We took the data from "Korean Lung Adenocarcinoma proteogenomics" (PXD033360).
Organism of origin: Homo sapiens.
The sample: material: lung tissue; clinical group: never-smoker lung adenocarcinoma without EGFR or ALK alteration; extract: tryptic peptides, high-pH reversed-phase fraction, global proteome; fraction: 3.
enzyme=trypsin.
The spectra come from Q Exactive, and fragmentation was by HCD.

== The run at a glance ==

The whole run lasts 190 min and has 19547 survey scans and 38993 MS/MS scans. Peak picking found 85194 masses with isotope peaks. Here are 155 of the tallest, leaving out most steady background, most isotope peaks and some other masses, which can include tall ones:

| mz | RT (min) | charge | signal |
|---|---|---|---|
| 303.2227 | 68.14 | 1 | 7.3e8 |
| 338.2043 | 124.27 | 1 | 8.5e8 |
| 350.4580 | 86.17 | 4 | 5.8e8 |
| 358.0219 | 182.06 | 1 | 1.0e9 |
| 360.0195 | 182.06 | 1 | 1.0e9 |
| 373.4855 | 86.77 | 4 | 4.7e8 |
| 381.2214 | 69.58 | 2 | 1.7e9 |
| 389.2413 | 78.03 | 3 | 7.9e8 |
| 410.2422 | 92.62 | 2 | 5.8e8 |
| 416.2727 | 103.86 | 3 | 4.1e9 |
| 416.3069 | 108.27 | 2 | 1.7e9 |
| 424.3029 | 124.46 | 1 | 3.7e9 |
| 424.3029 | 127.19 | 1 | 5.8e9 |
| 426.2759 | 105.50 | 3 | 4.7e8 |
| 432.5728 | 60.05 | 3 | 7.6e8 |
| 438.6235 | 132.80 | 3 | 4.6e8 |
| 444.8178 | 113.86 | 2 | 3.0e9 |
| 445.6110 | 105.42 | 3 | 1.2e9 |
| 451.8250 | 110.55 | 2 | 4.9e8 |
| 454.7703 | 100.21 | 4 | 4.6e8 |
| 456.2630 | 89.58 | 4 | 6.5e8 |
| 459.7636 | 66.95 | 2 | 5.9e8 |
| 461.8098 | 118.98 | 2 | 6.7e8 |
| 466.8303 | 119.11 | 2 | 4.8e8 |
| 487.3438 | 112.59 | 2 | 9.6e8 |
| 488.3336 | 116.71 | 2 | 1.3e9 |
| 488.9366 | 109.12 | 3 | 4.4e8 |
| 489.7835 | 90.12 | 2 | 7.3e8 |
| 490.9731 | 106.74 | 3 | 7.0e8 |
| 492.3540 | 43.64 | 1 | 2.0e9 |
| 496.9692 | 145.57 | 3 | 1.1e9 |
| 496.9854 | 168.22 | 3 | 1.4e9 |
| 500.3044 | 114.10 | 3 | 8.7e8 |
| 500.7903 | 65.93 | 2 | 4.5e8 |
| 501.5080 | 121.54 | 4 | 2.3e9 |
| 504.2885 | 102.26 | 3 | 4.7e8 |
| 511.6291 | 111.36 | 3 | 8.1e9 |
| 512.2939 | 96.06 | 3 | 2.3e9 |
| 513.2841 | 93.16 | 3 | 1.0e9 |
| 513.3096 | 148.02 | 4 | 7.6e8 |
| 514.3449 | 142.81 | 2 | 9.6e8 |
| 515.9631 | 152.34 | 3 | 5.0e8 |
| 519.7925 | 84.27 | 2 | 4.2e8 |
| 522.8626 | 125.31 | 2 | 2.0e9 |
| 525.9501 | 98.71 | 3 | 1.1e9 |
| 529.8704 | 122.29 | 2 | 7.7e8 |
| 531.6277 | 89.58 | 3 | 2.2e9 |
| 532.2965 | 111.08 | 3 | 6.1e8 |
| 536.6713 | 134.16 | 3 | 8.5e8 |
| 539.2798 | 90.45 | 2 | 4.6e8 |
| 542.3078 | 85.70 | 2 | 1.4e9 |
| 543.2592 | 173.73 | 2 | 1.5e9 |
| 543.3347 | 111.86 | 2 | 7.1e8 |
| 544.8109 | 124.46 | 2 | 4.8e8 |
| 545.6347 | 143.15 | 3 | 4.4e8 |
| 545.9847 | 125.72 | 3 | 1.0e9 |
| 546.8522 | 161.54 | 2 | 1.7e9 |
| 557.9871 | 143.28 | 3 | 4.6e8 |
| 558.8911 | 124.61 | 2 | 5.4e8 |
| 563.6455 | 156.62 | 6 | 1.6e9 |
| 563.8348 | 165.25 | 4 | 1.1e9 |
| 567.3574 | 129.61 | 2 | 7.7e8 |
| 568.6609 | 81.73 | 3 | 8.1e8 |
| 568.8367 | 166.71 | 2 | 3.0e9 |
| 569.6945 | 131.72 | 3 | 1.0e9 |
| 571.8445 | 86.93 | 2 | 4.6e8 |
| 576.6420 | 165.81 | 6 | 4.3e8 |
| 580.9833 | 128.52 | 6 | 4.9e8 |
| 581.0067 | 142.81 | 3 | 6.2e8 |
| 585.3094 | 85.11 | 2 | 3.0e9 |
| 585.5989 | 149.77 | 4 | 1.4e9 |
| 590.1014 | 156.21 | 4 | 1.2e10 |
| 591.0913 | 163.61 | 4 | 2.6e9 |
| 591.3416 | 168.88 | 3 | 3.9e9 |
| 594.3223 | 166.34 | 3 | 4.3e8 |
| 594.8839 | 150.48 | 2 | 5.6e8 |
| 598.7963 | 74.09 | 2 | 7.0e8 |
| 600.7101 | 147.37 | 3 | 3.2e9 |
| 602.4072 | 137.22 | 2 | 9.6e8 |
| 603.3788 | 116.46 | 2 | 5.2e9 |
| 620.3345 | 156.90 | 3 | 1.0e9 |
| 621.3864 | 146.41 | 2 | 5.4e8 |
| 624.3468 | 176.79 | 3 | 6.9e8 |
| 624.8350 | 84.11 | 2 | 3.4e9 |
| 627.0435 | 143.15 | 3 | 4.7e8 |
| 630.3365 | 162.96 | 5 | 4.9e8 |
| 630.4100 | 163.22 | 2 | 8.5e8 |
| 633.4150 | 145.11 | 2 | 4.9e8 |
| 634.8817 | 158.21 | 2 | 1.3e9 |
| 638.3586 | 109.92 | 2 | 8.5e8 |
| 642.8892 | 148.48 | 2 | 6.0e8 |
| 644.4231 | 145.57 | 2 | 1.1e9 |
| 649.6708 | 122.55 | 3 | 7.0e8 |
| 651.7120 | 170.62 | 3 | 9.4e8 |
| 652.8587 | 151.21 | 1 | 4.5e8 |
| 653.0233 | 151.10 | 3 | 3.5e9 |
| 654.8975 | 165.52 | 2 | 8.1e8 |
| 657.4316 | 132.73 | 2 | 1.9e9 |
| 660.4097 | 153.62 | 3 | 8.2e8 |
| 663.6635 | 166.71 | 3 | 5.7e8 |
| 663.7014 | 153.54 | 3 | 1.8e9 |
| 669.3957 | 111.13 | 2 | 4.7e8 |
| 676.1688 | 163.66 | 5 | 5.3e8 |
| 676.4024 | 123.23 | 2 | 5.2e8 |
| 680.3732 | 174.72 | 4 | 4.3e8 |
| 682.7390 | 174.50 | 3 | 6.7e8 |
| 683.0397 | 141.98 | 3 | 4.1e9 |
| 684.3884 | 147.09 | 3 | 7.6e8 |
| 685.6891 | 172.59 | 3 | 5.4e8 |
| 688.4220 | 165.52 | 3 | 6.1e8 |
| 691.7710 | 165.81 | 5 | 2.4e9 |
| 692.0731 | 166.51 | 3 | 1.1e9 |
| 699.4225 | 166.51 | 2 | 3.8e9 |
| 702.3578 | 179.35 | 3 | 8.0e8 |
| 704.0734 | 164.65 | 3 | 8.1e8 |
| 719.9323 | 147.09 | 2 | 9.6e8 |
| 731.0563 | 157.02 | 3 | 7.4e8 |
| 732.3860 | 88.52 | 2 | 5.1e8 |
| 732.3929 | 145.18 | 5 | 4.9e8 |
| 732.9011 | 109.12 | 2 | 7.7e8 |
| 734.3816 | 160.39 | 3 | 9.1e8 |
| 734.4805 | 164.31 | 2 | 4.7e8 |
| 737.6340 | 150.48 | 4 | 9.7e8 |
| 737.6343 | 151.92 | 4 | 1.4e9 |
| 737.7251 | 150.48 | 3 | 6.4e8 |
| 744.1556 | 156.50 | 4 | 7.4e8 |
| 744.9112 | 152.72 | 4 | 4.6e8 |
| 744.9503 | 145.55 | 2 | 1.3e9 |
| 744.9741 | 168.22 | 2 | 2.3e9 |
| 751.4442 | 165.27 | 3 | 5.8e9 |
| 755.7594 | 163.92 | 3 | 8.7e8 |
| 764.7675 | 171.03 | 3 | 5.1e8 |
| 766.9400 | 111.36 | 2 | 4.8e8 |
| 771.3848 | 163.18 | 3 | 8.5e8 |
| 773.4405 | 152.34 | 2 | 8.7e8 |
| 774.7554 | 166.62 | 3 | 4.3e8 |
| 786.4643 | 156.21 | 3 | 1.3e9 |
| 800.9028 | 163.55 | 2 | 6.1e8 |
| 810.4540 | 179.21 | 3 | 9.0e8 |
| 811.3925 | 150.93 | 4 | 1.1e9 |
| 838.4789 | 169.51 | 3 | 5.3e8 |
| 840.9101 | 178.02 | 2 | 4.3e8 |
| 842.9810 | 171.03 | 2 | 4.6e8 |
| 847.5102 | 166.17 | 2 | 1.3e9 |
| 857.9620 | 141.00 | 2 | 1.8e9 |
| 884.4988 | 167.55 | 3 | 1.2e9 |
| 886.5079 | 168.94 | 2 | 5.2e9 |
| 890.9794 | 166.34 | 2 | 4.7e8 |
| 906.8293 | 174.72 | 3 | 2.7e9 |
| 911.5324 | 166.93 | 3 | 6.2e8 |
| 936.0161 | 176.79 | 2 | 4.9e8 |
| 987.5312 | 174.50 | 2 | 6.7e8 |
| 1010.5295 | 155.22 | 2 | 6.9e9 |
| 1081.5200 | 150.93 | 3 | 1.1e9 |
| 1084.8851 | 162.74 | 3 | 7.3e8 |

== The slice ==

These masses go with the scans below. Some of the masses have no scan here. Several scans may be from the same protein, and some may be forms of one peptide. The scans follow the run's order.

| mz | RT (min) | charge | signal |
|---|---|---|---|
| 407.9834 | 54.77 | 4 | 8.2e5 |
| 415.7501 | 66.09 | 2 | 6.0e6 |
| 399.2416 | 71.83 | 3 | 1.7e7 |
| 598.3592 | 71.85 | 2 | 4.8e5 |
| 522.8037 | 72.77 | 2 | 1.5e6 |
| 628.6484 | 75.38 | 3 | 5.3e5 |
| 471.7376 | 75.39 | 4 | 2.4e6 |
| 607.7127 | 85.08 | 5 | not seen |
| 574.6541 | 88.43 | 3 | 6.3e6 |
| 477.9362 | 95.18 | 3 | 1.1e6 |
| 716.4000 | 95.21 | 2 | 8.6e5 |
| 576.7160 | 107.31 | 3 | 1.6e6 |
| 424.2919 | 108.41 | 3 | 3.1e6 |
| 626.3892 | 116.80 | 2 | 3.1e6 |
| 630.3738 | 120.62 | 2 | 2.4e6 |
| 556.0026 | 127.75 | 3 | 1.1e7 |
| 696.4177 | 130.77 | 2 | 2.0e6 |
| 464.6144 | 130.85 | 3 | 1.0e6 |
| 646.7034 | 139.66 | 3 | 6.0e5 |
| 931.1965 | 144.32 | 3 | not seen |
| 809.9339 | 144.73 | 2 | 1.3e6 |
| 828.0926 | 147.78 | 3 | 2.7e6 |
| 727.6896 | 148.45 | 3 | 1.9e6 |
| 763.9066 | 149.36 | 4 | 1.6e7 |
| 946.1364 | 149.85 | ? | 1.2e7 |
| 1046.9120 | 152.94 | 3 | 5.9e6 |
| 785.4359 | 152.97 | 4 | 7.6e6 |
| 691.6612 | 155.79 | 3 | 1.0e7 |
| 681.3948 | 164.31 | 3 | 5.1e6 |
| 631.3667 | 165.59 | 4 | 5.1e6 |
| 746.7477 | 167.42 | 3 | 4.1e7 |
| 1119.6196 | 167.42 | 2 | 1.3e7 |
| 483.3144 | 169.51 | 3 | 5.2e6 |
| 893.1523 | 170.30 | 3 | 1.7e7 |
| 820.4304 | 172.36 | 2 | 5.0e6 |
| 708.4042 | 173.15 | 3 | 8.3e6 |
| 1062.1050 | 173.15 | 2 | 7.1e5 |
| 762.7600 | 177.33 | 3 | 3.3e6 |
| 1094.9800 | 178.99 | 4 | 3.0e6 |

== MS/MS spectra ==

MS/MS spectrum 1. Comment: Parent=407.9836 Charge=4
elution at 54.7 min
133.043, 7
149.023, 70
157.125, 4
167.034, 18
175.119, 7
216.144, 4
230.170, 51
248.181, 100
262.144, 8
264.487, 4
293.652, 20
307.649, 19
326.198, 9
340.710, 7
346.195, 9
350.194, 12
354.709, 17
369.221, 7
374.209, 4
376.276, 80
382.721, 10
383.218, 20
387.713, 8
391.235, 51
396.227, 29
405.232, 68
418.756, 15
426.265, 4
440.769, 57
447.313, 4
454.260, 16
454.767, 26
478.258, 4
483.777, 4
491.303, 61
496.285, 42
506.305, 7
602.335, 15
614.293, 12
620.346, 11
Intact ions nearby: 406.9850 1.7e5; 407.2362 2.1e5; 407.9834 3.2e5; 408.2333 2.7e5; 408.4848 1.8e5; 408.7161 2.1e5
Peak identities: 376.28 y1 | 491.30 y2 | 620.35 y3 | 326.20 b3++ | 354.71 b4++ | 405.23 b5++ | 454.77 b6++ | 602.34 y3-H2O | 506.31 b2-NH3 | 346.20 b4-NH3++ | 396.23 b5-H2O++ | 496.29 b7-H2O++ | 230.17 tag ion
Match: [TMT6plex]-RHQGTVTEDK[TMT6plex]
Confidence: 0.99
From: SWI/SNF complex subunit SMARCC2 (SMARCC2, Q8TAQ2)

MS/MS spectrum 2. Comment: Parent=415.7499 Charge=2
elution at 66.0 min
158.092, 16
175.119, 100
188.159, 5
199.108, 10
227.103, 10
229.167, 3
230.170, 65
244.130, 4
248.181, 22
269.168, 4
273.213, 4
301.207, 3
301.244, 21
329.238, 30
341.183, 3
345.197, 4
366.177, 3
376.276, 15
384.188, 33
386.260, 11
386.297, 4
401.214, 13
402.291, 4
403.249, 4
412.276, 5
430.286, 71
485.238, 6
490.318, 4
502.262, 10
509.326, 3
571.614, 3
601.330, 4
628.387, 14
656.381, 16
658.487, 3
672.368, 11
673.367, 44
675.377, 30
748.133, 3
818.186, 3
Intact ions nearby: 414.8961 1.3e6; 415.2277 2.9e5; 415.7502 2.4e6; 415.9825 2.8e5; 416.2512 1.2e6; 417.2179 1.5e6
Peak identities: none
Match: unassigned

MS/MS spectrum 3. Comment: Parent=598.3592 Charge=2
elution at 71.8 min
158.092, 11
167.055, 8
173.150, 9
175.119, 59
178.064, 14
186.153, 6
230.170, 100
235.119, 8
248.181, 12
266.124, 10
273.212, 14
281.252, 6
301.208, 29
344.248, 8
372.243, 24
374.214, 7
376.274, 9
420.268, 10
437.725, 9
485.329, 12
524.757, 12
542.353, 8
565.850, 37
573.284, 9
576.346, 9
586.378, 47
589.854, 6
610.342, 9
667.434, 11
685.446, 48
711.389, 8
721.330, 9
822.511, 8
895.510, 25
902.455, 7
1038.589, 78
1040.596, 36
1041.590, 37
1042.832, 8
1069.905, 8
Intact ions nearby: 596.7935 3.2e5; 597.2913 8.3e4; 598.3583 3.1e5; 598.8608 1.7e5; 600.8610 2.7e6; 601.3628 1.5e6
Peak identities: 175.12 y1 | 374.21 y3 | 610.34 y5 | 711.39 y6 | 895.51 y8 | 301.21 b1 | 372.24 b2 | 485.33 b3 | 586.38 b4 | 685.45 b5 | 822.51 b6 | 158.09 y1-NH3 | 667.43 b5-H2O | 273.21 a1 | 344.25 a2 | 266.12 HQ internal | 230.17 tag ion
Match: [TMT6plex]-AALTVHQAR
Confidence: 0.99
From: RUS family member 1 (RUSF1, Q96GQ5)

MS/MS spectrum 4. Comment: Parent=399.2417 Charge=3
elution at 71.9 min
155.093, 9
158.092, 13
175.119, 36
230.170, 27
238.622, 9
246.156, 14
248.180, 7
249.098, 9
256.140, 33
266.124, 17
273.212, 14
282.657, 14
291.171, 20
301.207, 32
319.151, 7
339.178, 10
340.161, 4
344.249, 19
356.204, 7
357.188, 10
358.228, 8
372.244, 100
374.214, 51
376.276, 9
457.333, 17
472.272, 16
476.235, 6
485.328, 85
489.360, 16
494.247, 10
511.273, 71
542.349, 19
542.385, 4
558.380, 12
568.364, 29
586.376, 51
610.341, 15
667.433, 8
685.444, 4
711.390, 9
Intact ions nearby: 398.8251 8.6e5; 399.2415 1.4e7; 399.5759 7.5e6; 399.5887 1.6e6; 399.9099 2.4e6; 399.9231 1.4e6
The same neutral mass as scan 3, in a different charge state and at about the same time. The peaks in common include scan 3's b2, b3, b4, b5, y1, y3, y5 and y6.
Peak identities: 175.12 y1 | 246.16 y2 | 374.21 y3 | 511.27 y4 | 256.14 y4++ | 610.34 y5 | 711.39 y6 | 301.21 b1 | 372.24 b2 | 485.33 b3 | 586.38 b4 | 685.44 b5 | 158.09 y1-NH3 | 356.20 y3-H2O | 357.19 y3-NH3 | 494.25 y4-NH3 | 568.36 b4-H2O | 667.43 b5-H2O | 273.21 a1 | 344.25 a2 | 457.33 a3 | 558.38 a4 | 266.12 HQ internal | 230.17 tag ion
Match: [TMT6plex]-AALTVHQAR
Confidence: 0.99
From: RUS family member 1 (RUSF1, Q96GQ5)

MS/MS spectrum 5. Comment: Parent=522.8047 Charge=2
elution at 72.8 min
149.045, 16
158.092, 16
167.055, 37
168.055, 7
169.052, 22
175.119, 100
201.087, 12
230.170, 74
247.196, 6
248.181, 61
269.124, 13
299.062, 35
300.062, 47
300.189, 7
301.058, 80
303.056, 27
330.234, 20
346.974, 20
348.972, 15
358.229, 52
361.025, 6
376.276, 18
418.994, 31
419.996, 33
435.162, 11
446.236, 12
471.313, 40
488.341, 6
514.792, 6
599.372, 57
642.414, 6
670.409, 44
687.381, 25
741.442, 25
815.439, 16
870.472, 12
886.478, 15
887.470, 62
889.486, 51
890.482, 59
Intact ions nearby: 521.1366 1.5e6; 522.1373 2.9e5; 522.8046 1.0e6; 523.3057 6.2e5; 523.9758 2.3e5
Peak identities: 175.12 y1 | 446.24 y4 | 687.38 y6 | 358.23 b1 | 471.31 b2 | 599.37 b3 | 670.41 b4 | 741.44 b5 | 158.09 y1-NH3 | 330.23 a1 | 642.41 a4 | 230.17 tag ion
Match: [TMT6plex]-QLQAAER
Confidence: 0.99
From: Laminin subunit alpha-4 (LAMA4, Q16363)

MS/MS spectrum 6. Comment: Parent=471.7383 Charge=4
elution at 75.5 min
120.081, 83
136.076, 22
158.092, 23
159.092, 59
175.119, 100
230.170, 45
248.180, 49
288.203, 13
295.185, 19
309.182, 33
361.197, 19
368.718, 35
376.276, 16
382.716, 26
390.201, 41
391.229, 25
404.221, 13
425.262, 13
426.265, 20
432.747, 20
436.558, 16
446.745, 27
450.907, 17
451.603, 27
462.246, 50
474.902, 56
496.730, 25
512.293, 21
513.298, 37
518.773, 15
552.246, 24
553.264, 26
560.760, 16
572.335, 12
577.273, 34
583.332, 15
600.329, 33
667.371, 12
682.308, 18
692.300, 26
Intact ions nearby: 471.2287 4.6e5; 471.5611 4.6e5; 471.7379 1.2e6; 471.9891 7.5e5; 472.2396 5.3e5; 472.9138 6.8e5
Peak identities: 175.12 y1 | 361.20 y2 | 462.25 y3 | 577.27 y4 | 692.30 y5 | 496.73 y8++ | 560.76 y9++ | 309.18 b4++ | 382.72 b5++ | 446.75 b6++ | 518.77 b8++ | 436.56 b10+++ | 474.90 b11+++ | 158.09 y1-NH3 | 552.25 y9-NH3++ | 426.27 b2-NH3 | 513.30 b3-NH3 | 600.33 b4-NH3 | 120.08 immonium F | 159.09 immonium W | 230.17 tag ion
Match: [TMT6plex]-RGSSFQSGRDDTWR
Confidence: 0.99
From: Exocyst complex component 2 (EXOC2, Q96KP1)
Another precursor seems to contribute: [TMT6plex]-C[Carbamidomethyl]YEM[Oxidation]ASHLR (3+, m/z 471.23): 288.20 y2 | 425.26 y3 | 512.29 y4 | 553.26 b2 | 583.33 y5 | 682.31 b3

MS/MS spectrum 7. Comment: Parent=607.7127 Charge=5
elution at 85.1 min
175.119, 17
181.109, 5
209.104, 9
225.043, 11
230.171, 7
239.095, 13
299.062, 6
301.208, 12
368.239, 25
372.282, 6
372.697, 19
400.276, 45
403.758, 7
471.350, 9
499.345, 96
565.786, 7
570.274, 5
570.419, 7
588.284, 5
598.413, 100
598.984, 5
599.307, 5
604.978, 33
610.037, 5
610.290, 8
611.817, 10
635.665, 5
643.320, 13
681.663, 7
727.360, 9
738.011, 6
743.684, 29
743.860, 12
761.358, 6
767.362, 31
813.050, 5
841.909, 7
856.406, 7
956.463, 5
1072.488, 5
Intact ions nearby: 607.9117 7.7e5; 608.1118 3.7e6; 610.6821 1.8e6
Peak identities: 175.12 y1 | 372.70 y7++ | 565.79 y11++ | 743.86 y15++ | 604.98 y18+++ | 643.32 y19+++ | 681.66 y20+++ | 743.68 y22+++ | 767.36 y23+++ | 813.05 y24+++ | 301.21 b1 | 400.28 b2 | 499.35 b3 | 598.41 b4 | 368.24 b5++ | 403.76 b6++ | 611.82 b10++ | 635.67 b17+++ | 727.36 y7-NH3 | 856.41 y8-NH3 | 841.91 y17-NH3++ | 372.28 a2 | 471.35 a3 | 570.42 a4 | 181.11 HA-CO internal | 209.10 HA internal | 230.17 tag ion
Match: [TMT6plex]-AVVVHAGEDDLGRGGNQASVENGNAGRR
Confidence: 0.90
From: Extracellular superoxide dismutase [Cu-Zn] (SOD3, P08294)

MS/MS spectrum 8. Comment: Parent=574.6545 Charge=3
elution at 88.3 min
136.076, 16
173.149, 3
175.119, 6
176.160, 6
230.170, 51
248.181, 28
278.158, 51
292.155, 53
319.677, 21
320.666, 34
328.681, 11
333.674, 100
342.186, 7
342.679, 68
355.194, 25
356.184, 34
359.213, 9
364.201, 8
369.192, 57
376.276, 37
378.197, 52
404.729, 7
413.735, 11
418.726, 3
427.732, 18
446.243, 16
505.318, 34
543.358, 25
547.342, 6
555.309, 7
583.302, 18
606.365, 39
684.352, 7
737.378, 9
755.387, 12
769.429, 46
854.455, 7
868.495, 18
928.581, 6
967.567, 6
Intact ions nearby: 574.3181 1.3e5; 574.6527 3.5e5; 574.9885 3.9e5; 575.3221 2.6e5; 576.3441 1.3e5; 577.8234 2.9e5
Peak identities: 376.28 y1 | 505.32 y2 | 606.37 y3 | 769.43 y4 | 868.50 y5 | 967.57 y6 | 359.21 b1 | 446.24 b2 | 583.30 b3 | 292.16 b3++ | 684.35 b4 | 342.68 b4++ | 755.39 b5 | 378.20 b5++ | 854.46 b6 | 427.73 b6++ | 333.67 b4-H2O++ | 737.38 b5-H2O | 369.19 b5-H2O++ | 418.73 b6-H2O++ | 555.31 a3 | 136.08 immonium Y | 230.17 tag ion
Match: [TMT6plex]-ESHTAVVYTEK[TMT6plex]
Confidence: 0.99
From: Host cell factor 1 (HCFC1, P51610)

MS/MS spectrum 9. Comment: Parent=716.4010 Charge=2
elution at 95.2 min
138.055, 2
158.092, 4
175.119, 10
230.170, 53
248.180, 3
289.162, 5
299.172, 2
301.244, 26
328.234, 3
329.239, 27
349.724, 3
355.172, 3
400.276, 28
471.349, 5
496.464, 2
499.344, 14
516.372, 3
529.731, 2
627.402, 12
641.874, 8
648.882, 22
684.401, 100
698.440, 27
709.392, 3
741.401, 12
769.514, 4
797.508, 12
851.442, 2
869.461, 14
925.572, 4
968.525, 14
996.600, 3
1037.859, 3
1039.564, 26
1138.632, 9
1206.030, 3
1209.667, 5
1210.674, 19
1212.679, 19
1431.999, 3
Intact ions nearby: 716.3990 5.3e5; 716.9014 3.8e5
Peak identities: 175.12 y1 | 289.16 y2 | 329.24 b1 | 400.28 b2 | 499.34 b3 | 627.40 b4 | 698.44 b5 | 797.51 b6 | 925.57 b7 | 996.60 b8 | 158.09 y1-NH3 | 741.40 y7-CH4SO | 869.46 y8-CH4SO | 968.53 y9-CH4SO | 1039.56 y10-CH4SO | 301.24 a1 | 471.35 a3 | 769.51 a6 | 684.40 p-CH4SO++ | 299.17 AVQ internal | 230.17 tag ion
Match: [TMT6plex]-VAVQAVQAM[Oxidation]NR
Confidence: 0.99
From: Guanylate kinase (GUK1, Q16774)

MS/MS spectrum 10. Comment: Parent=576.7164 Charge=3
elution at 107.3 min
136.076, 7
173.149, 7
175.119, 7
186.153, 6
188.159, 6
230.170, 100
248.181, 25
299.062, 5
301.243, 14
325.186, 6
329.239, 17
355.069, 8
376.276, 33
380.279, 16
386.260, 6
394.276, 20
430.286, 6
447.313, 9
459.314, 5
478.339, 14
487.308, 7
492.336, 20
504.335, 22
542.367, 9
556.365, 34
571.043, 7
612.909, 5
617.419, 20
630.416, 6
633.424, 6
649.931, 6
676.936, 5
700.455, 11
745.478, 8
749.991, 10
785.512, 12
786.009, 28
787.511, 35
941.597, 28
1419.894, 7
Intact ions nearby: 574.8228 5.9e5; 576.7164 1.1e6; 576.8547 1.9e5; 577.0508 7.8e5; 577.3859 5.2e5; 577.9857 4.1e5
Peak identities: 376.28 y1 | 504.34 y2 | 617.42 y3 | 745.48 y4 | 941.60 y6 | 649.93 y7++ | 700.46 y8++ | 329.24 b1 | 430.29 b2 | 394.28 b3++ | 492.34 b5++ | 556.37 b6++ | 612.91 b7++ | 676.94 b8++ | 487.31 y2-NH3 | 301.24 a1 | 571.04 p-NH3+++ | 325.19 PVQ internal | 459.31 TK[TMT6plex] internal | 230.17 tag ion
Match: [TMT6plex]-VTK[TMT6plex]PVQIQK[TMT6plex]
Confidence: 0.99
From: RNA-binding protein 28 (RBM28, Q9NW13)

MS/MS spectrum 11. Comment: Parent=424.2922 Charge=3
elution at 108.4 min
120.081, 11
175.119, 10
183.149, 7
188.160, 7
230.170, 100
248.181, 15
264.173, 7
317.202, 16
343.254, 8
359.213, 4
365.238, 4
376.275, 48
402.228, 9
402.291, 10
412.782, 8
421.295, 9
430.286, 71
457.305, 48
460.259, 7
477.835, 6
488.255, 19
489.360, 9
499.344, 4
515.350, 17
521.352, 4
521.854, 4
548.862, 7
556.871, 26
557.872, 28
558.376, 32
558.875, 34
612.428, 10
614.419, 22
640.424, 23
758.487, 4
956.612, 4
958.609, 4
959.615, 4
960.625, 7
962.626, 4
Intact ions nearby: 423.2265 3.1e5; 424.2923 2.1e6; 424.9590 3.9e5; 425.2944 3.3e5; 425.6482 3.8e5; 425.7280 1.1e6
Peak identities: 376.28 y1 | 421.30 y5++ | 477.84 y6++ | 317.20 b1 | 430.29 b2 | 640.42 b4 | 515.35 y2-NH3 | 614.42 y3-NH3 | 412.78 y5-NH3++ | 402.29 a2 | 499.34 a3 | 612.43 a4 | 230.17 tag ion
Match: [TMT6plex]-SLPLVRK[TMT6plex]
Confidence: 0.98
From: Dual specificity tyrosine-phosphorylation-regulated kinase 2 (DYRK2, Q92630) (or a close relative)

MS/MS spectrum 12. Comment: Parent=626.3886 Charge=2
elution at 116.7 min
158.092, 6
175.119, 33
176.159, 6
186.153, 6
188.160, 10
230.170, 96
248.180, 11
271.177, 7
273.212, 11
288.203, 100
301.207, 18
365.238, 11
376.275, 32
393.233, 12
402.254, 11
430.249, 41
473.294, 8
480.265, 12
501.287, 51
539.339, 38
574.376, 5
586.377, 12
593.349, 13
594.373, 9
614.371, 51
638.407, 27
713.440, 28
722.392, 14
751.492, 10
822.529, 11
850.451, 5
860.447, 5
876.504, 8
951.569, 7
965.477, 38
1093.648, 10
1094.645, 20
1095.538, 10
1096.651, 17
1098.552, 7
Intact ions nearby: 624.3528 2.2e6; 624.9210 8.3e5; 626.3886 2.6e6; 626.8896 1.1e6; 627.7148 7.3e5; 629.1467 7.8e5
Peak identities: 376.28 y1 | 539.34 y2 | 638.41 y3 | 751.49 y4 | 822.53 y5 | 951.57 y6 | 301.21 b1 | 430.25 b2 | 501.29 b3 | 614.37 b4 | 713.44 b5 | 876.50 b6 | 273.21 a1 | 402.25 a2 | 473.29 a3 | 586.38 a4 | 230.17 tag ion
Match: [TMT6plex]-AEAIVYK[TMT6plex]
Confidence: 0.99
From: Small ribosomal subunit protein uS9m (MRPS9, P82933)

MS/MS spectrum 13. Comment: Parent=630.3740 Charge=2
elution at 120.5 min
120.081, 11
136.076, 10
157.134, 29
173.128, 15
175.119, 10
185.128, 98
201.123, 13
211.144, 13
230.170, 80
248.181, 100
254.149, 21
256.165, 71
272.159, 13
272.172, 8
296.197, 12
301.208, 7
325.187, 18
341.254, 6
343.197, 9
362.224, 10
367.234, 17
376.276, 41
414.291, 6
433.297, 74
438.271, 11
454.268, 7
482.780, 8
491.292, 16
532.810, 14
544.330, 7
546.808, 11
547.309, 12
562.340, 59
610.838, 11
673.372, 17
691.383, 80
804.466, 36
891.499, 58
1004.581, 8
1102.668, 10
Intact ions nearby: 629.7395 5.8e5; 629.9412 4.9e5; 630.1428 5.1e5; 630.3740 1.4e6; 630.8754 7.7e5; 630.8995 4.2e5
Peak identities: 376.28 y1 | 433.30 y2 | 562.34 y3 | 691.38 y4 | 804.47 y5 | 891.50 y6 | 1004.58 y7 | 185.13 b2 | 256.17 b3 | 544.33 y3-H2O | 673.37 y4-H2O | 438.27 b5-H2O | 157.13 a2 | 173.13 LS-CO internal | 201.12 LS internal | 254.15 ALS-H2O internal | 272.16 ALS internal | 343.20 AALS internal | 230.17 tag ion
Match: LAALSIEEGK[TMT6plex]
Confidence: 0.99
From: Laminin subunit alpha-4 (LAMA4, Q16363)

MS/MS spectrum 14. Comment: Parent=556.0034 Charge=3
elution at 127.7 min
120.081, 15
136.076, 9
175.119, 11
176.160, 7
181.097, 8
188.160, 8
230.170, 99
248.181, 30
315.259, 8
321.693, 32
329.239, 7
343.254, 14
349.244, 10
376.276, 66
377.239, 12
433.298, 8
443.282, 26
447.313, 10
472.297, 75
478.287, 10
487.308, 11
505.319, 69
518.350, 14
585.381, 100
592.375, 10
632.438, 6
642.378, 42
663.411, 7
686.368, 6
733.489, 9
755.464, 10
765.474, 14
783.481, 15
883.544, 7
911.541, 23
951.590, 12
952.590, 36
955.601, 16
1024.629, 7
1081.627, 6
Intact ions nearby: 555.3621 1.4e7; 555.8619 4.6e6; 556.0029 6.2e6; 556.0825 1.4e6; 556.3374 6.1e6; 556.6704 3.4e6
Peak identities: 376.28 y1 | 505.32 y2 | 642.38 y3 | 321.69 y3++ | 755.46 y4 | 1081.63 y7 | 343.25 b1 | 472.30 b2 | 585.38 b3 | 783.48 b5 | 911.54 b6 | 1024.63 b7 | 487.31 y2-H2O | 765.47 b5-H2O | 315.26 a1 | 883.54 a6 | 230.17 tag ion
Match: [TMT6plex]-IELPTQLHEK[TMT6plex]
Confidence: 0.99
From: Dedicator of cytokinesis protein 9 (DOCK9, Q9BZ29) (or a close relative)

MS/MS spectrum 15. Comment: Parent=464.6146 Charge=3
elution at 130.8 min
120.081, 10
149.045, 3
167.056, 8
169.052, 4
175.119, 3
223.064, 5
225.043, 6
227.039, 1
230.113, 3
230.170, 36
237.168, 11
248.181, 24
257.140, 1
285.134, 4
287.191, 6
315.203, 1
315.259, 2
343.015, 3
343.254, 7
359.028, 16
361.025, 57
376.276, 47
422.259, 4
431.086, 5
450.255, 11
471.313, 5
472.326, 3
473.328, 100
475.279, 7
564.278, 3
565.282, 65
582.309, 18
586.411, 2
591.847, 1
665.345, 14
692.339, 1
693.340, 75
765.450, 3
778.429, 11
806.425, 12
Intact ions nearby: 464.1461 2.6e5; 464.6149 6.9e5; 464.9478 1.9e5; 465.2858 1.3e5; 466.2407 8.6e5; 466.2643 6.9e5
Peak identities: 376.28 y1 | 473.33 y2 | 237.17 y2++ | 586.41 y3 | 287.19 b1 | 450.26 b2 | 565.28 b3 | 693.34 b4 | 806.43 b5 | 422.26 a2 | 665.35 a4 | 778.43 a5 | 230.17 tag ion
Match: [TMT6plex]-GYDQIIPK[TMT6plex]
Confidence: 0.99
From: Protein O-glucosyltransferase 1 (POGLUT1, Q8NBL1)

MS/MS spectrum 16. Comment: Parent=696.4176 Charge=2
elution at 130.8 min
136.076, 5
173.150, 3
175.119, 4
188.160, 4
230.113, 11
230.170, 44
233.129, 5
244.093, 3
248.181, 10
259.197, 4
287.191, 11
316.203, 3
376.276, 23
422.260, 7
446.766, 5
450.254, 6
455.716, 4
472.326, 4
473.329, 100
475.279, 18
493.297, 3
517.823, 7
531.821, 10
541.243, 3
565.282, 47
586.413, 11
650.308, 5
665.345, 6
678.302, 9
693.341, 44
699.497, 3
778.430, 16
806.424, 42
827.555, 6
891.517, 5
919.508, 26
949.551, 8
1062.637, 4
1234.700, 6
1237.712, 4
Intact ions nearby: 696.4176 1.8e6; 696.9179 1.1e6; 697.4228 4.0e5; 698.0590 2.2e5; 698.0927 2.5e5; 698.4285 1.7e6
The same neutral mass as scan 15, in a different charge state and at about the same time. Recurring here: scan 15's b1, b2, b3, b4, b5, y1, y2 and y3.
Peak identities: 376.28 y1 | 473.33 y2 | 586.41 y3 | 699.50 y4 | 827.56 y5 | 287.19 b1 | 450.25 b2 | 565.28 b3 | 693.34 b4 | 806.42 b5 | 919.51 b6 | 259.20 a1 | 422.26 a2 | 665.35 a4 | 778.43 a5 | 891.52 a6 | 244.09 DQ internal | 136.08 immonium Y | 230.17 tag ion
Match: [TMT6plex]-GYDQIIPK[TMT6plex]
Confidence: 0.99
From: Protein O-glucosyltransferase 1 (POGLUT1, Q8NBL1)

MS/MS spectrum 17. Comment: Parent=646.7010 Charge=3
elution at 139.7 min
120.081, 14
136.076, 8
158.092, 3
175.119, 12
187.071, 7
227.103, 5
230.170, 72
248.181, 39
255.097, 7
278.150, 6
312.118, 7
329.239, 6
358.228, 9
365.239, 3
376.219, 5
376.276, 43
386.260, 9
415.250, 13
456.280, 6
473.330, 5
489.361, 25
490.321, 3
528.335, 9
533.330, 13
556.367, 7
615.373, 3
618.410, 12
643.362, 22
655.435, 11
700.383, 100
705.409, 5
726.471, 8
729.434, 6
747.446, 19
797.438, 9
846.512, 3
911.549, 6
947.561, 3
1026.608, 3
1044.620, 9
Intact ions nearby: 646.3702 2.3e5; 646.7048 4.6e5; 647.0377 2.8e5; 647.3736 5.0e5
Peak identities: 376.28 y1 | 489.36 y2 | 747.45 y4 | 846.51 y5 | 947.56 y6 | 1044.62 y7 | 358.23 b1 | 415.25 b2 | 528.34 b3 | 643.36 b4 | 700.38 b5 | 797.44 b6 | 729.43 y4-H2O | 1026.61 y7-H2O | 230.17 tag ion
Match: [TMT6plex]-QGLDGPPPTVEELK[TMT6plex]
Confidence: 0.99
From: Tumor necrosis factor alpha-induced protein 2 (TNFAIP2, Q03169)

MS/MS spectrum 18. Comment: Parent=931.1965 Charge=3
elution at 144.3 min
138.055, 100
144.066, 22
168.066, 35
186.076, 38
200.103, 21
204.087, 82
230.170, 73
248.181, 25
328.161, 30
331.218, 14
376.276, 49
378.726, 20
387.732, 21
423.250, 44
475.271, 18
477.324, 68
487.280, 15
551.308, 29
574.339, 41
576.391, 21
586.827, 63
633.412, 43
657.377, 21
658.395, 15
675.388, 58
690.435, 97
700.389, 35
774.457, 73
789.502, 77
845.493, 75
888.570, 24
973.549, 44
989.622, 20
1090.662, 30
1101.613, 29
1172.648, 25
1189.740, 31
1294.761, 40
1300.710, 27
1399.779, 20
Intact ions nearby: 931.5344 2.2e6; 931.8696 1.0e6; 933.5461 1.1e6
Peak identities: 376.28 y1 | 477.32 y2 | 576.39 y3 | 633.41 y4 | 690.44 y5 | 789.50 y6 | 888.57 y7 | 989.62 y8 | 1090.66 y9 | 1189.74 y10 | 475.27 b3 | 574.34 b4 | 675.39 b5 | 774.46 b6 | 845.49 b7 | 973.55 b8 | 1101.61 b9 | 1172.65 b10 | 1300.71 b11 | 1399.78 b12 | 657.38 b5-H2O | 138.06 oxonium HexNAc fragment | 144.07 oxonium HexNAc fragment | 168.07 oxonium HexNAc-2H2O | 186.08 oxonium HexNAc-H2O | 204.09 oxonium HexNAc | 1294.76 Y0++ | 200.10 AQ internal | 328.16 AQQ internal | 230.17 tag ion
Match: [TMT6plex]-SGTVTVAQQAQVVTTVVGGVTK[TMT6plex], carrying O-linked sugar of composition HexNAc1 (+203.079 Da) at an undetermined site
Confidence: 0.90
From: Host cell factor 1 (HCFC1, P51610)

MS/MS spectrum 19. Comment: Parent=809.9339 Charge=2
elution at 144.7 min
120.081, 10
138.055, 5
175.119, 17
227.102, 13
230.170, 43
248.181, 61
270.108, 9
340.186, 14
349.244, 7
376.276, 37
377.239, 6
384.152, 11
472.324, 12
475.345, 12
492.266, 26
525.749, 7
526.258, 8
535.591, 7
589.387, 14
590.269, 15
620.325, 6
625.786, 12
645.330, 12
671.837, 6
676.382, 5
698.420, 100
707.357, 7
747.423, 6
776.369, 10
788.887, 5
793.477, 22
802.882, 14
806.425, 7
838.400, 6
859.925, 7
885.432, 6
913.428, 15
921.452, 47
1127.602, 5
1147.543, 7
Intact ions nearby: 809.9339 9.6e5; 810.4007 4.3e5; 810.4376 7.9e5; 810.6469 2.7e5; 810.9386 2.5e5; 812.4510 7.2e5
Peak identities: 175.12 y1 | 472.32 y4 | 698.42 y6 | 1127.60 y10 | 377.24 b1 | 492.27 b2 | 620.33 b3 | 707.36 b4 | 806.43 b5 | 921.45 b6 | 1147.54 b8 | 349.24 a1 | 227.10 PE internal | 340.19 PEI internal | 120.08 immonium F | 230.17 tag ion
Match: [TMT6plex]-FDQSVDPEIIAR
Confidence: 0.99
From: ATP-dependent zinc metalloprotease YME1L1 (YME1L1, Q96TA2)

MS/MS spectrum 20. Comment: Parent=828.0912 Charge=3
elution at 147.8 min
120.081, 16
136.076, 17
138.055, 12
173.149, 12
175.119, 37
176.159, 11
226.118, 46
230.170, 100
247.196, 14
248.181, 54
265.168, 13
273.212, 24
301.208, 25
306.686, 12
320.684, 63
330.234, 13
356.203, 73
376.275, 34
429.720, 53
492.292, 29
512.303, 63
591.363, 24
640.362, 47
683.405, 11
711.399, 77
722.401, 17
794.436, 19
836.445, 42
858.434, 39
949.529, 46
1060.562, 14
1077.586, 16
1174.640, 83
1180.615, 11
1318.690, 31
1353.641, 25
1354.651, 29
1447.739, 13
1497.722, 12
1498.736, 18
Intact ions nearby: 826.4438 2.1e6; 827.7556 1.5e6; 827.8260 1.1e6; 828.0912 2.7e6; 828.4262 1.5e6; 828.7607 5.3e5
Peak identities: 175.12 y1 | 492.29 y4 | 591.36 y5 | 722.40 y6 | 836.45 y7 | 949.53 y8 | 1077.59 y9 | 1174.64 y10 | 1318.69 y12 | 1447.74 y13 | 1060.56 y9-NH3 | 512.30 b3-CH4SO | 640.36 b4-CH4SO | 711.40 b5-CH4SO | 858.43 b6-CH4SO | 120.08 immonium F | 230.17 tag ion
Match: [TMT6plex]-M[Oxidation]QAQAM[Oxidation]LEGSPQLNMVGLFR
Confidence: 0.90
From: Mitochondrial adenyl nucleotide antiporter SLC25A24 (SLC25A24, Q6NUK1)

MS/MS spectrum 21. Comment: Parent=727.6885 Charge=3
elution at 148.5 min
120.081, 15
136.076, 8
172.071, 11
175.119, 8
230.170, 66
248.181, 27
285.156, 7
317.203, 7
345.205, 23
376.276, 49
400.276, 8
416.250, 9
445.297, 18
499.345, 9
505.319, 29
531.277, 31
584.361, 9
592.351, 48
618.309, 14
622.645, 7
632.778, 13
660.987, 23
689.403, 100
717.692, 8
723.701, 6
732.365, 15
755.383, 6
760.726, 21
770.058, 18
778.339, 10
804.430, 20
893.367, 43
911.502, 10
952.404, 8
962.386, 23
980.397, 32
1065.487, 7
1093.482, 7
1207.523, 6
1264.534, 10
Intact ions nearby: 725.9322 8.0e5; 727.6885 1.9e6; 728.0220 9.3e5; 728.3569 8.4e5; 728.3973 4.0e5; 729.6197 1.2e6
Peak identities: 376.28 y1 | 505.32 y2 | 592.35 y3 | 689.40 y4 | 345.21 y4++ | 804.43 y5 | 416.25 b1 | 531.28 b2 | 618.31 b3 | 778.34 b4 | 893.37 b5 | 980.40 b6 | 1093.48 b7 | 1207.52 b8 | 962.39 b6-H2O | 952.40 a6 | 1065.49 a7 | 172.07 NG internal | 285.16 LNG internal | 230.17 tag ion
Match: [TMT6plex]-WDSC[Carbamidomethyl]DSLNGLDPSEK[TMT6plex]
Confidence: 0.99
From: Isoform 4 of Epidermal growth factor receptor kinase substrate 8-like protein 1 (EPS8L1, Q8TE68-4) (or a close relative)

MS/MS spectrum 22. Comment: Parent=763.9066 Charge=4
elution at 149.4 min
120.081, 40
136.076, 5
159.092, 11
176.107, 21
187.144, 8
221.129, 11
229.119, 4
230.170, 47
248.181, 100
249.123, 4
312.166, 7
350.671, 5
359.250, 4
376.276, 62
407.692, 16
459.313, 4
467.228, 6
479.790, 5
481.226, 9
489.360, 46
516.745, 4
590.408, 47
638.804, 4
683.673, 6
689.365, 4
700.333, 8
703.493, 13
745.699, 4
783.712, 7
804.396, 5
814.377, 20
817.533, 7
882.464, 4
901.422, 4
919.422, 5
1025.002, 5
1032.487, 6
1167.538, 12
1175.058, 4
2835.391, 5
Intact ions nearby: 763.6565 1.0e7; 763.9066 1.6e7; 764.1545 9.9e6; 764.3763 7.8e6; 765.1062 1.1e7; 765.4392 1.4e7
Peak identities: none
Match: not identified

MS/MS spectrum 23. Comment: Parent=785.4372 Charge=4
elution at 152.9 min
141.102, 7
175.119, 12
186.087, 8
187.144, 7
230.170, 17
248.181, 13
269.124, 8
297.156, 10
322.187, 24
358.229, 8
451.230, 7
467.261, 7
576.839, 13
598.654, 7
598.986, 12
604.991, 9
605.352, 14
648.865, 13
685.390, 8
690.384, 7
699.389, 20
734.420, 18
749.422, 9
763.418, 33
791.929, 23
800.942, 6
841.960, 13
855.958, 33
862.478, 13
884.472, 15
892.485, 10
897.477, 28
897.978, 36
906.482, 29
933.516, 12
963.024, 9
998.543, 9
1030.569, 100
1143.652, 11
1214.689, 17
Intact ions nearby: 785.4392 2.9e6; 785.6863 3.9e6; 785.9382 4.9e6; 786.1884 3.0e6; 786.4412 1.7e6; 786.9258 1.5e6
Peak identities: 175.12 y1 | 322.19 y2 | 451.23 y3 | 734.42 y6 | 862.48 y7 | 933.52 y8 | 467.26 y8++ | 1030.57 y9 | 1143.65 y10 | 1214.69 y11 | 358.23 b1 | 576.84 b9++ | 605.35 b10++ | 648.87 b11++ | 699.39 b12++ | 763.42 b13++ | 791.93 b14++ | 855.96 b15++ | 906.48 b16++ | 963.02 b17++ | 998.54 b18++ | 690.38 b12-H2O++ | 897.48 b16-H2O++ | 186.09 QG internal | 297.16 PAQ internal | 230.17 tag ion | 897.98 b16-H2O++ 13C
Match: [TMT6plex]-QTVNRGPGLGSTQGQTIALPAQGLIEFR
Confidence: 0.99
From: Transcriptional activator protein Pur-alpha (PURA, Q00577)

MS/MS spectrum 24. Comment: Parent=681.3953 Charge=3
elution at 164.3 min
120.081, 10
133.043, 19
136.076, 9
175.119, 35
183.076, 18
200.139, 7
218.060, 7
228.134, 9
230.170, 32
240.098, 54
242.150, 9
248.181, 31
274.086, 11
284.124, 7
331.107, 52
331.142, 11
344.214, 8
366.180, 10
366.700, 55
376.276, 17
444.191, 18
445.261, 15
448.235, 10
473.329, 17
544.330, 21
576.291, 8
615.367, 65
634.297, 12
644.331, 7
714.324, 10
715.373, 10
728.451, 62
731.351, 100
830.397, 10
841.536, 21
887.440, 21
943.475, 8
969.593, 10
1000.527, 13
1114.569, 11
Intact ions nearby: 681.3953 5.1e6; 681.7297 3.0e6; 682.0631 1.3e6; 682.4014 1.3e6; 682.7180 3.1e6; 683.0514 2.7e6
Peak identities: 175.12 y1 | 366.70 y6++ | 344.21 b1 | 445.26 b2 | 544.33 b3 | 615.37 b4 | 728.45 b5 | 841.54 b6 | 969.59 b7 | 644.33 y5-NH3 | 715.37 y6-NH3 | 830.40 y7-NH3 | 943.48 y8-NH3 | 331.14 GC[Carbamidomethyl]L internal | 133.04 immonium C(cam) | 230.17 tag ion
Match: [TMT6plex]-NTVALLQLLDAGC[Carbamidomethyl]LRR
Confidence: 0.99
From: Leucine-rich repeat-containing protein 14 (LRRC14, Q15048)

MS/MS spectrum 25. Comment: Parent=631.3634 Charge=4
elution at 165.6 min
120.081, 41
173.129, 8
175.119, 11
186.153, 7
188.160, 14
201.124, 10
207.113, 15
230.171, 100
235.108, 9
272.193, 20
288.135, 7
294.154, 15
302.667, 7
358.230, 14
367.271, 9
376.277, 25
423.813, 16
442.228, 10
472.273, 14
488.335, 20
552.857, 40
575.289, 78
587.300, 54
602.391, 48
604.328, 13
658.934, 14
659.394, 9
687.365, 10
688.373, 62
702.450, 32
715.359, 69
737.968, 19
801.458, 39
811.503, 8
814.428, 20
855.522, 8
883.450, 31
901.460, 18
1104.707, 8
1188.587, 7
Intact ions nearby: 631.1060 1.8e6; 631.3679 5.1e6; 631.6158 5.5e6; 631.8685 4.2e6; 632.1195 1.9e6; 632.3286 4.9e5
Peak identities: 376.28 y1 | 367.27 y2++ | 423.81 y3++ | 488.34 y4++ | 1104.71 y5 | 552.86 y5++ | 602.39 y6++ | 658.93 y7++ | 702.45 y8++ | 737.97 y9++ | 811.50 y10++ | 358.23 b1 | 472.27 b2 | 587.30 b3 | 715.36 b4 | 814.43 b5 | 901.46 b6 | 883.45 b6-H2O | 1188.59 b9-H2O | 687.37 a4 | 173.13 SL-CO internal | 201.12 SL internal | 207.11 SF-CO internal | 235.11 SF internal | 120.08 immonium F | 230.17 tag ion
Match: [TMT6plex]-QNDQVSFASLVEELK[TMT6plex]K[TMT6plex]
Confidence: 0.99
From: Kinectin (KTN1, Q86UP2)

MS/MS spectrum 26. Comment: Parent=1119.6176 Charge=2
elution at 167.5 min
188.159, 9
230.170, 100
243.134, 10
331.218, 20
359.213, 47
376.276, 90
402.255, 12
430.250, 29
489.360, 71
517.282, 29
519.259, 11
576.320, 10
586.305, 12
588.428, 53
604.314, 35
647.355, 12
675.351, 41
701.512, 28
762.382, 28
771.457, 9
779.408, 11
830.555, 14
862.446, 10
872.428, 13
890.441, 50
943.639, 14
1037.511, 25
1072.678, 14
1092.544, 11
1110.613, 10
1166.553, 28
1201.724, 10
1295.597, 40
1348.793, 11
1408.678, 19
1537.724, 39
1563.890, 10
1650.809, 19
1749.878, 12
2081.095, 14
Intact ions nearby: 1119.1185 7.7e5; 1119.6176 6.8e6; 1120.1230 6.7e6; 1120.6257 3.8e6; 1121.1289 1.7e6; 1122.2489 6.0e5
Peak identities: 376.28 y1 | 489.36 y2 | 588.43 y3 | 701.51 y4 | 830.56 y5 | 943.64 y6 | 1072.68 y7 | 1201.72 y8 | 1348.79 y9 | 1563.89 y11 | 359.21 b1 | 430.25 b2 | 517.28 b3 | 604.31 b4 | 675.35 b5 | 762.38 b6 | 890.44 b7 | 1037.51 b8 | 1166.55 b9 | 1295.60 b10 | 1408.68 b11 | 1537.72 b12 | 1650.81 b13 | 1749.88 b14 | 586.31 b4-H2O | 872.43 b7-H2O | 331.22 a1 | 402.26 a2 | 576.32 a4 | 647.36 a5 | 862.45 a7 | 1110.61 p-H2O++ | 243.13 EL internal | 230.17 tag ion
Match: [TMT6plex]-EASSASQFEELEIVLK[TMT6plex]
Confidence: 0.99
From: Kinectin (KTN1, Q86UP2)

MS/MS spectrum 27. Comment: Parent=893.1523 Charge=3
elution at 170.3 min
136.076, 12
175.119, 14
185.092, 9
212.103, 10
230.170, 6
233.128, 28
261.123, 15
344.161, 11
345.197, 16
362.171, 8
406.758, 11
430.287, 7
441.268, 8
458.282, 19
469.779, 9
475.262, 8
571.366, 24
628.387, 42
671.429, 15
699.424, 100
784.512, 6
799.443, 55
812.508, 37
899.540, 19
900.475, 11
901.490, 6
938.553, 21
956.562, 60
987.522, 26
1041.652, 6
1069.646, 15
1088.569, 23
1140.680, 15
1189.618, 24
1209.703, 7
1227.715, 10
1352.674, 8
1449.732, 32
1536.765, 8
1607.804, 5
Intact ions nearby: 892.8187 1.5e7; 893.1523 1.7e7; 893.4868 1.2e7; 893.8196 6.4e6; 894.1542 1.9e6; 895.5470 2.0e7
Peak identities: 175.12 y1 | 475.26 y4 | 799.44 y7 | 987.52 y9 | 1088.57 y10 | 1189.62 y11 | 1352.67 y12 | 1449.73 y13 | 1536.77 y14 | 1607.80 y15 | 345.20 b1 | 458.28 b2 | 571.37 b3 | 628.39 b4 | 699.42 b5 | 812.51 b6 | 899.54 b7 | 956.56 b8 | 1069.65 b9 | 1140.68 b10 | 1227.72 b11 | 938.55 b8-H2O | 1209.70 b11-H2O | 430.29 a2 | 671.43 a5 | 784.51 a6 | 1041.65 a9 | 185.09 SP internal | 212.10 PN internal | 233.13 PY-CO internal | 261.12 PY internal | 344.16 PYT-H2O internal | 362.17 PYT internal | 136.08 immonium Y | 230.17 tag ion
Match: [TMT6plex]-DLLGAISGIASPYTTSTPNINSVR at M+1
Confidence: 0.99
From: Dedicator of cytokinesis protein 9 (DOCK9, Q9BZ29)

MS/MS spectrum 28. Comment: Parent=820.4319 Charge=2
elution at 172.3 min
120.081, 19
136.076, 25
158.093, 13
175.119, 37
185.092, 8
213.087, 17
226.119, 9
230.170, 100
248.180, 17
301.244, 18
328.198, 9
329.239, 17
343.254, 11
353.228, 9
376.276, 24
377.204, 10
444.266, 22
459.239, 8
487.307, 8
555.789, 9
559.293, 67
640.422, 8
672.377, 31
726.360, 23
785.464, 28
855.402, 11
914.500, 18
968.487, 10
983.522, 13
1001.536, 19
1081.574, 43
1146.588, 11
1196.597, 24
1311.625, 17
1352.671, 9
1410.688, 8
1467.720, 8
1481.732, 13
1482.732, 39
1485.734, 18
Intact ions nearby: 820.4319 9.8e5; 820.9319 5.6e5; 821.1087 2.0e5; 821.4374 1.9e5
Peak identities: 175.12 y1 | 726.36 y6 | 855.40 y7 | 968.49 y8 | 1081.57 y9 | 1196.60 y10 | 1311.63 y11 | 329.24 b1 | 444.27 b2 | 559.29 b3 | 672.38 b4 | 785.46 b5 | 914.50 b6 | 1001.54 b7 | 1352.67 b10 | 158.09 y1-NH3 | 328.20 y3-NH3 | 459.24 y4-NH3 | 983.52 b7-H2O | 1146.59 b8-H2O | 301.24 a1 | 136.08 immonium Y | 230.17 tag ion
Match: [TMT6plex]-VDDLLESYMGIR
Confidence: 0.99
From: PDZ domain-containing protein GIPC1 (GIPC1, O14908) (or a close relative)

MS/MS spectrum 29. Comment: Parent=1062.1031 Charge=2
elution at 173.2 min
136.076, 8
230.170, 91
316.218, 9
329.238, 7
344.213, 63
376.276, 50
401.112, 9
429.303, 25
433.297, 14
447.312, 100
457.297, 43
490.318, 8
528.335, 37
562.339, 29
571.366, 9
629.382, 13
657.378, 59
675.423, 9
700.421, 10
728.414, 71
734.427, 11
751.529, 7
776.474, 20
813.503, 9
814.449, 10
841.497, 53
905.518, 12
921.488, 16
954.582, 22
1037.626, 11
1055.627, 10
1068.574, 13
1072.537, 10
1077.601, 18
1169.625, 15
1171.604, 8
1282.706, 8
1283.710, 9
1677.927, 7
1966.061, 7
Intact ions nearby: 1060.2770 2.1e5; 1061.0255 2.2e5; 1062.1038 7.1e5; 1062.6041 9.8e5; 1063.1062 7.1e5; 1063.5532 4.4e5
Peak identities: 376.28 y1 | 447.31 y2 | 562.34 y3 | 675.42 y4 | 776.47 y5 | 905.52 y6 | 1068.57 y7 | 1169.63 y8 | 1282.71 y9 | 344.21 b1 | 457.30 b2 | 528.34 b3 | 657.38 b4 | 728.41 b5 | 841.50 b6 | 954.58 b7 | 1055.63 b8 | 1037.63 b8-H2O | 316.22 a1 | 429.30 a2 | 629.38 a4 | 700.42 a5 | 813.50 a6 | 136.08 immonium Y | 230.17 tag ion | 1283.71 y9 13C
Match: [TMT6plex]-NLAEALLTYETLDAK[TMT6plex]
Confidence: 0.99
From: ATP-dependent zinc metalloprotease YME1L1 (YME1L1, Q96TA2)

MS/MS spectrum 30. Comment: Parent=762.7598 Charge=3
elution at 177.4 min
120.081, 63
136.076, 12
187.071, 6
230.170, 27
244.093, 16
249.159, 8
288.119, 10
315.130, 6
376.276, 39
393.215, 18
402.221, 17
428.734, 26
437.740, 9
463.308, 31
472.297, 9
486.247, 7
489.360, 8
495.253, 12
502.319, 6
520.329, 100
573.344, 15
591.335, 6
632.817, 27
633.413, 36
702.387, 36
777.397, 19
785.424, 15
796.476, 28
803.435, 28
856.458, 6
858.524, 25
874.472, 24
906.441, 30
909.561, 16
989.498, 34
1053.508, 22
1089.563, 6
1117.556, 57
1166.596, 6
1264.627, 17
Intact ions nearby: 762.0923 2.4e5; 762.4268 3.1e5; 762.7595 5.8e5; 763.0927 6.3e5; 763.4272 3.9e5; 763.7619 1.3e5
Peak identities: 376.28 y1 | 463.31 y2 | 520.33 y3 | 633.41 y4 | 796.48 y5 | 909.56 y6 | 472.30 b2 | 573.34 b3 | 702.39 b4 | 803.44 b5 | 874.47 b6 | 989.50 b7 | 1117.56 b8 | 1264.63 b9 | 502.32 y3-H2O | 785.42 b5-H2O | 856.46 b6-H2O | 1089.56 a8 | 187.07 AD internal | 244.09 DQ internal | 288.12 TAD internal | 315.13 ADQ internal | 120.08 immonium F | 136.08 immonium Y | 230.17 tag ion
Match: [TMT6plex]-ELTETADQFILYLGSK[TMT6plex]
Confidence: 0.99
From: Laminin subunit alpha-4 (LAMA4, Q16363)

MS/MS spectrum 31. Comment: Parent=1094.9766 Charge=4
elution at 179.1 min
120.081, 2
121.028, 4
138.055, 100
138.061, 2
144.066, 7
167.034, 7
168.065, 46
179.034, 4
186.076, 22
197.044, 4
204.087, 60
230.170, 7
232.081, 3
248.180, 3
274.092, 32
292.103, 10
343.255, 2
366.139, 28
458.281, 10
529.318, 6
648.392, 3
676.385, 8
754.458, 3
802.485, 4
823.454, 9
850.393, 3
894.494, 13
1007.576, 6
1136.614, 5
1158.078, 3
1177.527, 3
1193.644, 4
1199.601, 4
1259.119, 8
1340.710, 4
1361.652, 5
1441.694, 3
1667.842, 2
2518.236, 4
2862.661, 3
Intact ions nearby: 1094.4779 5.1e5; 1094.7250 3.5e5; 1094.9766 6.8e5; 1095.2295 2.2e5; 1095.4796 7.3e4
Peak identities: 343.26 b1 | 458.28 b2 | 529.32 b3 | 676.39 b4 | 823.45 b5 | 894.49 b6 | 1007.58 b7 | 1136.61 b8 | 1193.64 b9 | 1340.71 b10 | 1667.84 b13 | 648.39 a4 | 138.06 oxonium HexNAc fragment | 144.07 oxonium HexNAc fragment | 168.07 oxonium HexNAc-2H2O | 186.08 oxonium HexNAc-H2O | 204.09 oxonium HexNAc | 366.14 oxonium HexHexNAc | 1259.12 Y1++ | 1441.69 Y3++ | 120.08 immonium F | 230.17 tag ion
Match: [TMT6plex]-LDAFFALEGFPTEPNSSSR plus an N-glycan near 2061 Da; its composition is open, taking the precursor as the M+2 isotope peak
Confidence: 0.90
From: Extracellular superoxide dismutase [Cu-Zn] (SOD3, P08294)

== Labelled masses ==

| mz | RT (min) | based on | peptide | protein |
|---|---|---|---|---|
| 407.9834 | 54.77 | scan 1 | [TMT6plex]-RHQGTVTEDK[TMT6plex] | SMARCC2 |
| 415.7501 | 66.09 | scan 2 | unknown | - |
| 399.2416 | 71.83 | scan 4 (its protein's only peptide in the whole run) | [TMT6plex]-AALTVHQAR | RUSF1 (rests on one peptide) |
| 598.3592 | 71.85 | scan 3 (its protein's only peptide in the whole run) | [TMT6plex]-AALTVHQAR | RUSF1 (rests on one peptide) |
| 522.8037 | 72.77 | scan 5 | [TMT6plex]-QLQAAER | LAMA4 |
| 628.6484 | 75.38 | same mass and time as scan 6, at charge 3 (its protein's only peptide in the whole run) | [TMT6plex]-RGSSFQSGRDDTWR | EXOC2 (rests on one peptide) |
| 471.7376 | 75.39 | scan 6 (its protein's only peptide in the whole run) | [TMT6plex]-RGSSFQSGRDDTWR | EXOC2 (rests on one peptide) |
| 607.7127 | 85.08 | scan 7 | [TMT6plex]-AVVVHAGEDDLGRGGNQASVENGNAGRR | SOD3 |
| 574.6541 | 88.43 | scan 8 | [TMT6plex]-ESHTAVVYTEK[TMT6plex] | HCFC1 |
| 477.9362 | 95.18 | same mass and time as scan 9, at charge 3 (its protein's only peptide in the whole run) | [TMT6plex]-VAVQAVQAM[Oxidation]NR | GUK1 (rests on one peptide) |
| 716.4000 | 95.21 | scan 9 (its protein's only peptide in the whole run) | [TMT6plex]-VAVQAVQAM[Oxidation]NR | GUK1 (rests on one peptide) |
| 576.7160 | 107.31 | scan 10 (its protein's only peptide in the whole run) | [TMT6plex]-VTK[TMT6plex]PVQIQK[TMT6plex] | RBM28 (rests on one peptide) |
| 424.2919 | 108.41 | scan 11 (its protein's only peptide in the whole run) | [TMT6plex]-SLPLVRK[TMT6plex] | DYRK2 (or a close relative) (rests on one peptide) |
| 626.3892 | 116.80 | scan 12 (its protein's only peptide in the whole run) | [TMT6plex]-AEAIVYK[TMT6plex] | MRPS9 (rests on one peptide) |
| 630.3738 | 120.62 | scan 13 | LAALSIEEGK[TMT6plex] | LAMA4 |
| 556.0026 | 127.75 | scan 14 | [TMT6plex]-IELPTQLHEK[TMT6plex] | DOCK9 (or a close relative) |
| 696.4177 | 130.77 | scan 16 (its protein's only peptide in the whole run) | [TMT6plex]-GYDQIIPK[TMT6plex] | POGLUT1 (rests on one peptide) |
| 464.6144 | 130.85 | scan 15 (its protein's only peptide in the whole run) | [TMT6plex]-GYDQIIPK[TMT6plex] | POGLUT1 (rests on one peptide) |
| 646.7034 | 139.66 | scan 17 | [TMT6plex]-QGLDGPPPTVEELK[TMT6plex] | TNFAIP2 |
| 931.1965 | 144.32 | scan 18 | [TMT6plex]-SGTVTVAQQAQVVTTVVGGVTK[TMT6plex] with O-linked sugar of composition HexNAc1 (+203.079 Da); the site is not settled | HCFC1 |
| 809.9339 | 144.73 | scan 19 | [TMT6plex]-FDQSVDPEIIAR | YME1L1 |
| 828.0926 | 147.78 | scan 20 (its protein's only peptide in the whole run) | [TMT6plex]-M[Oxidation]QAQAM[Oxidation]LEGSPQLNMVGLFR | SLC25A24 (rests on one peptide) |
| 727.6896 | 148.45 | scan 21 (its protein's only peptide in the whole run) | [TMT6plex]-WDSC[Carbamidomethyl]DSLNGLDPSEK[TMT6plex] | EPS8L1 (or a close relative) (rests on one peptide) |
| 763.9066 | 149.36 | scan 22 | unknown | - |
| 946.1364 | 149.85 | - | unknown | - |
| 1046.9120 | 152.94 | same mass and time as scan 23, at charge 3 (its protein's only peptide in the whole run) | [TMT6plex]-QTVNRGPGLGSTQGQTIALPAQGLIEFR | PURA (rests on one peptide) |
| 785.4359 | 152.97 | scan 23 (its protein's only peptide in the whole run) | [TMT6plex]-QTVNRGPGLGSTQGQTIALPAQGLIEFR | PURA (rests on one peptide) |
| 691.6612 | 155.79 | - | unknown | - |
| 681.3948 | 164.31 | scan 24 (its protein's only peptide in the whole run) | [TMT6plex]-NTVALLQLLDAGC[Carbamidomethyl]LRR | LRRC14 (rests on one peptide) |
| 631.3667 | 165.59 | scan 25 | [TMT6plex]-QNDQVSFASLVEELK[TMT6plex]K[TMT6plex] | KTN1 |
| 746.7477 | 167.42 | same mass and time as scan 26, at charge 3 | [TMT6plex]-EASSASQFEELEIVLK[TMT6plex] | KTN1 |
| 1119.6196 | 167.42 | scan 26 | [TMT6plex]-EASSASQFEELEIVLK[TMT6plex] | KTN1 |
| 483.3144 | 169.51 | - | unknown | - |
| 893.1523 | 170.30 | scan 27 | [TMT6plex]-DLLGAISGIASPYTTSTPNINSVR at M+1 | DOCK9 |
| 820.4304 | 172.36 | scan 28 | [TMT6plex]-VDDLLESYMGIR | GIPC1 (or a close relative) |
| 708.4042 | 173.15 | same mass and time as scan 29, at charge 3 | [TMT6plex]-NLAEALLTYETLDAK[TMT6plex] | YME1L1 |
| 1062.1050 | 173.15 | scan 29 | [TMT6plex]-NLAEALLTYETLDAK[TMT6plex] | YME1L1 |
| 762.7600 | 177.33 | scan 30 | [TMT6plex]-ELTETADQFILYLGSK[TMT6plex] | LAMA4 |
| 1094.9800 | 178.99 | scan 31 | [TMT6plex]-LDAFFALEGFPTEPNSSSR carrying about 2061 Da of N-glycan of unsettled composition, taking the precursor as the M+2 isotope peak | SOD3 |

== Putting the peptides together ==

- Scans 5, 13 and 30: 3 peptides of Laminin subunit alpha-4 (LAMA4, Q16363). These scans cover residues 286-295, 718-724 and 873-888 of its 1823 residues.
- Scans 7 and 31: 2 peptides of Extracellular superoxide dismutase [Cu-Zn] (SOD3, P08294). These scans cover residues 93-111 and 177-204 of its 240 residues.
- Scans 8 and 18: 2 peptides of Host cell factor 1 (HCFC1, P51610). These scans cover residues 201-211 and 638-659 of its 2035 residues.
- Scans 14 and 27: 2 peptides of Dedicator of cytokinesis protein 9 (DOCK9, Q9BZ29). These scans cover residues 716-725 and 1225-1248 of its 2069 residues. 1 of the peptides could also come from a close relative.
- Scans 19 and 29: 2 peptides of ATP-dependent zinc metalloprotease YME1L1 (YME1L1, Q96TA2). These scans cover residues 525-536 and 745-759 of its 773 residues.
- Scans 25 and 26: 2 peptides of Kinectin (KTN1, Q86UP2). These scans cover residues 786-801 and 921-936 of its 1357 residues.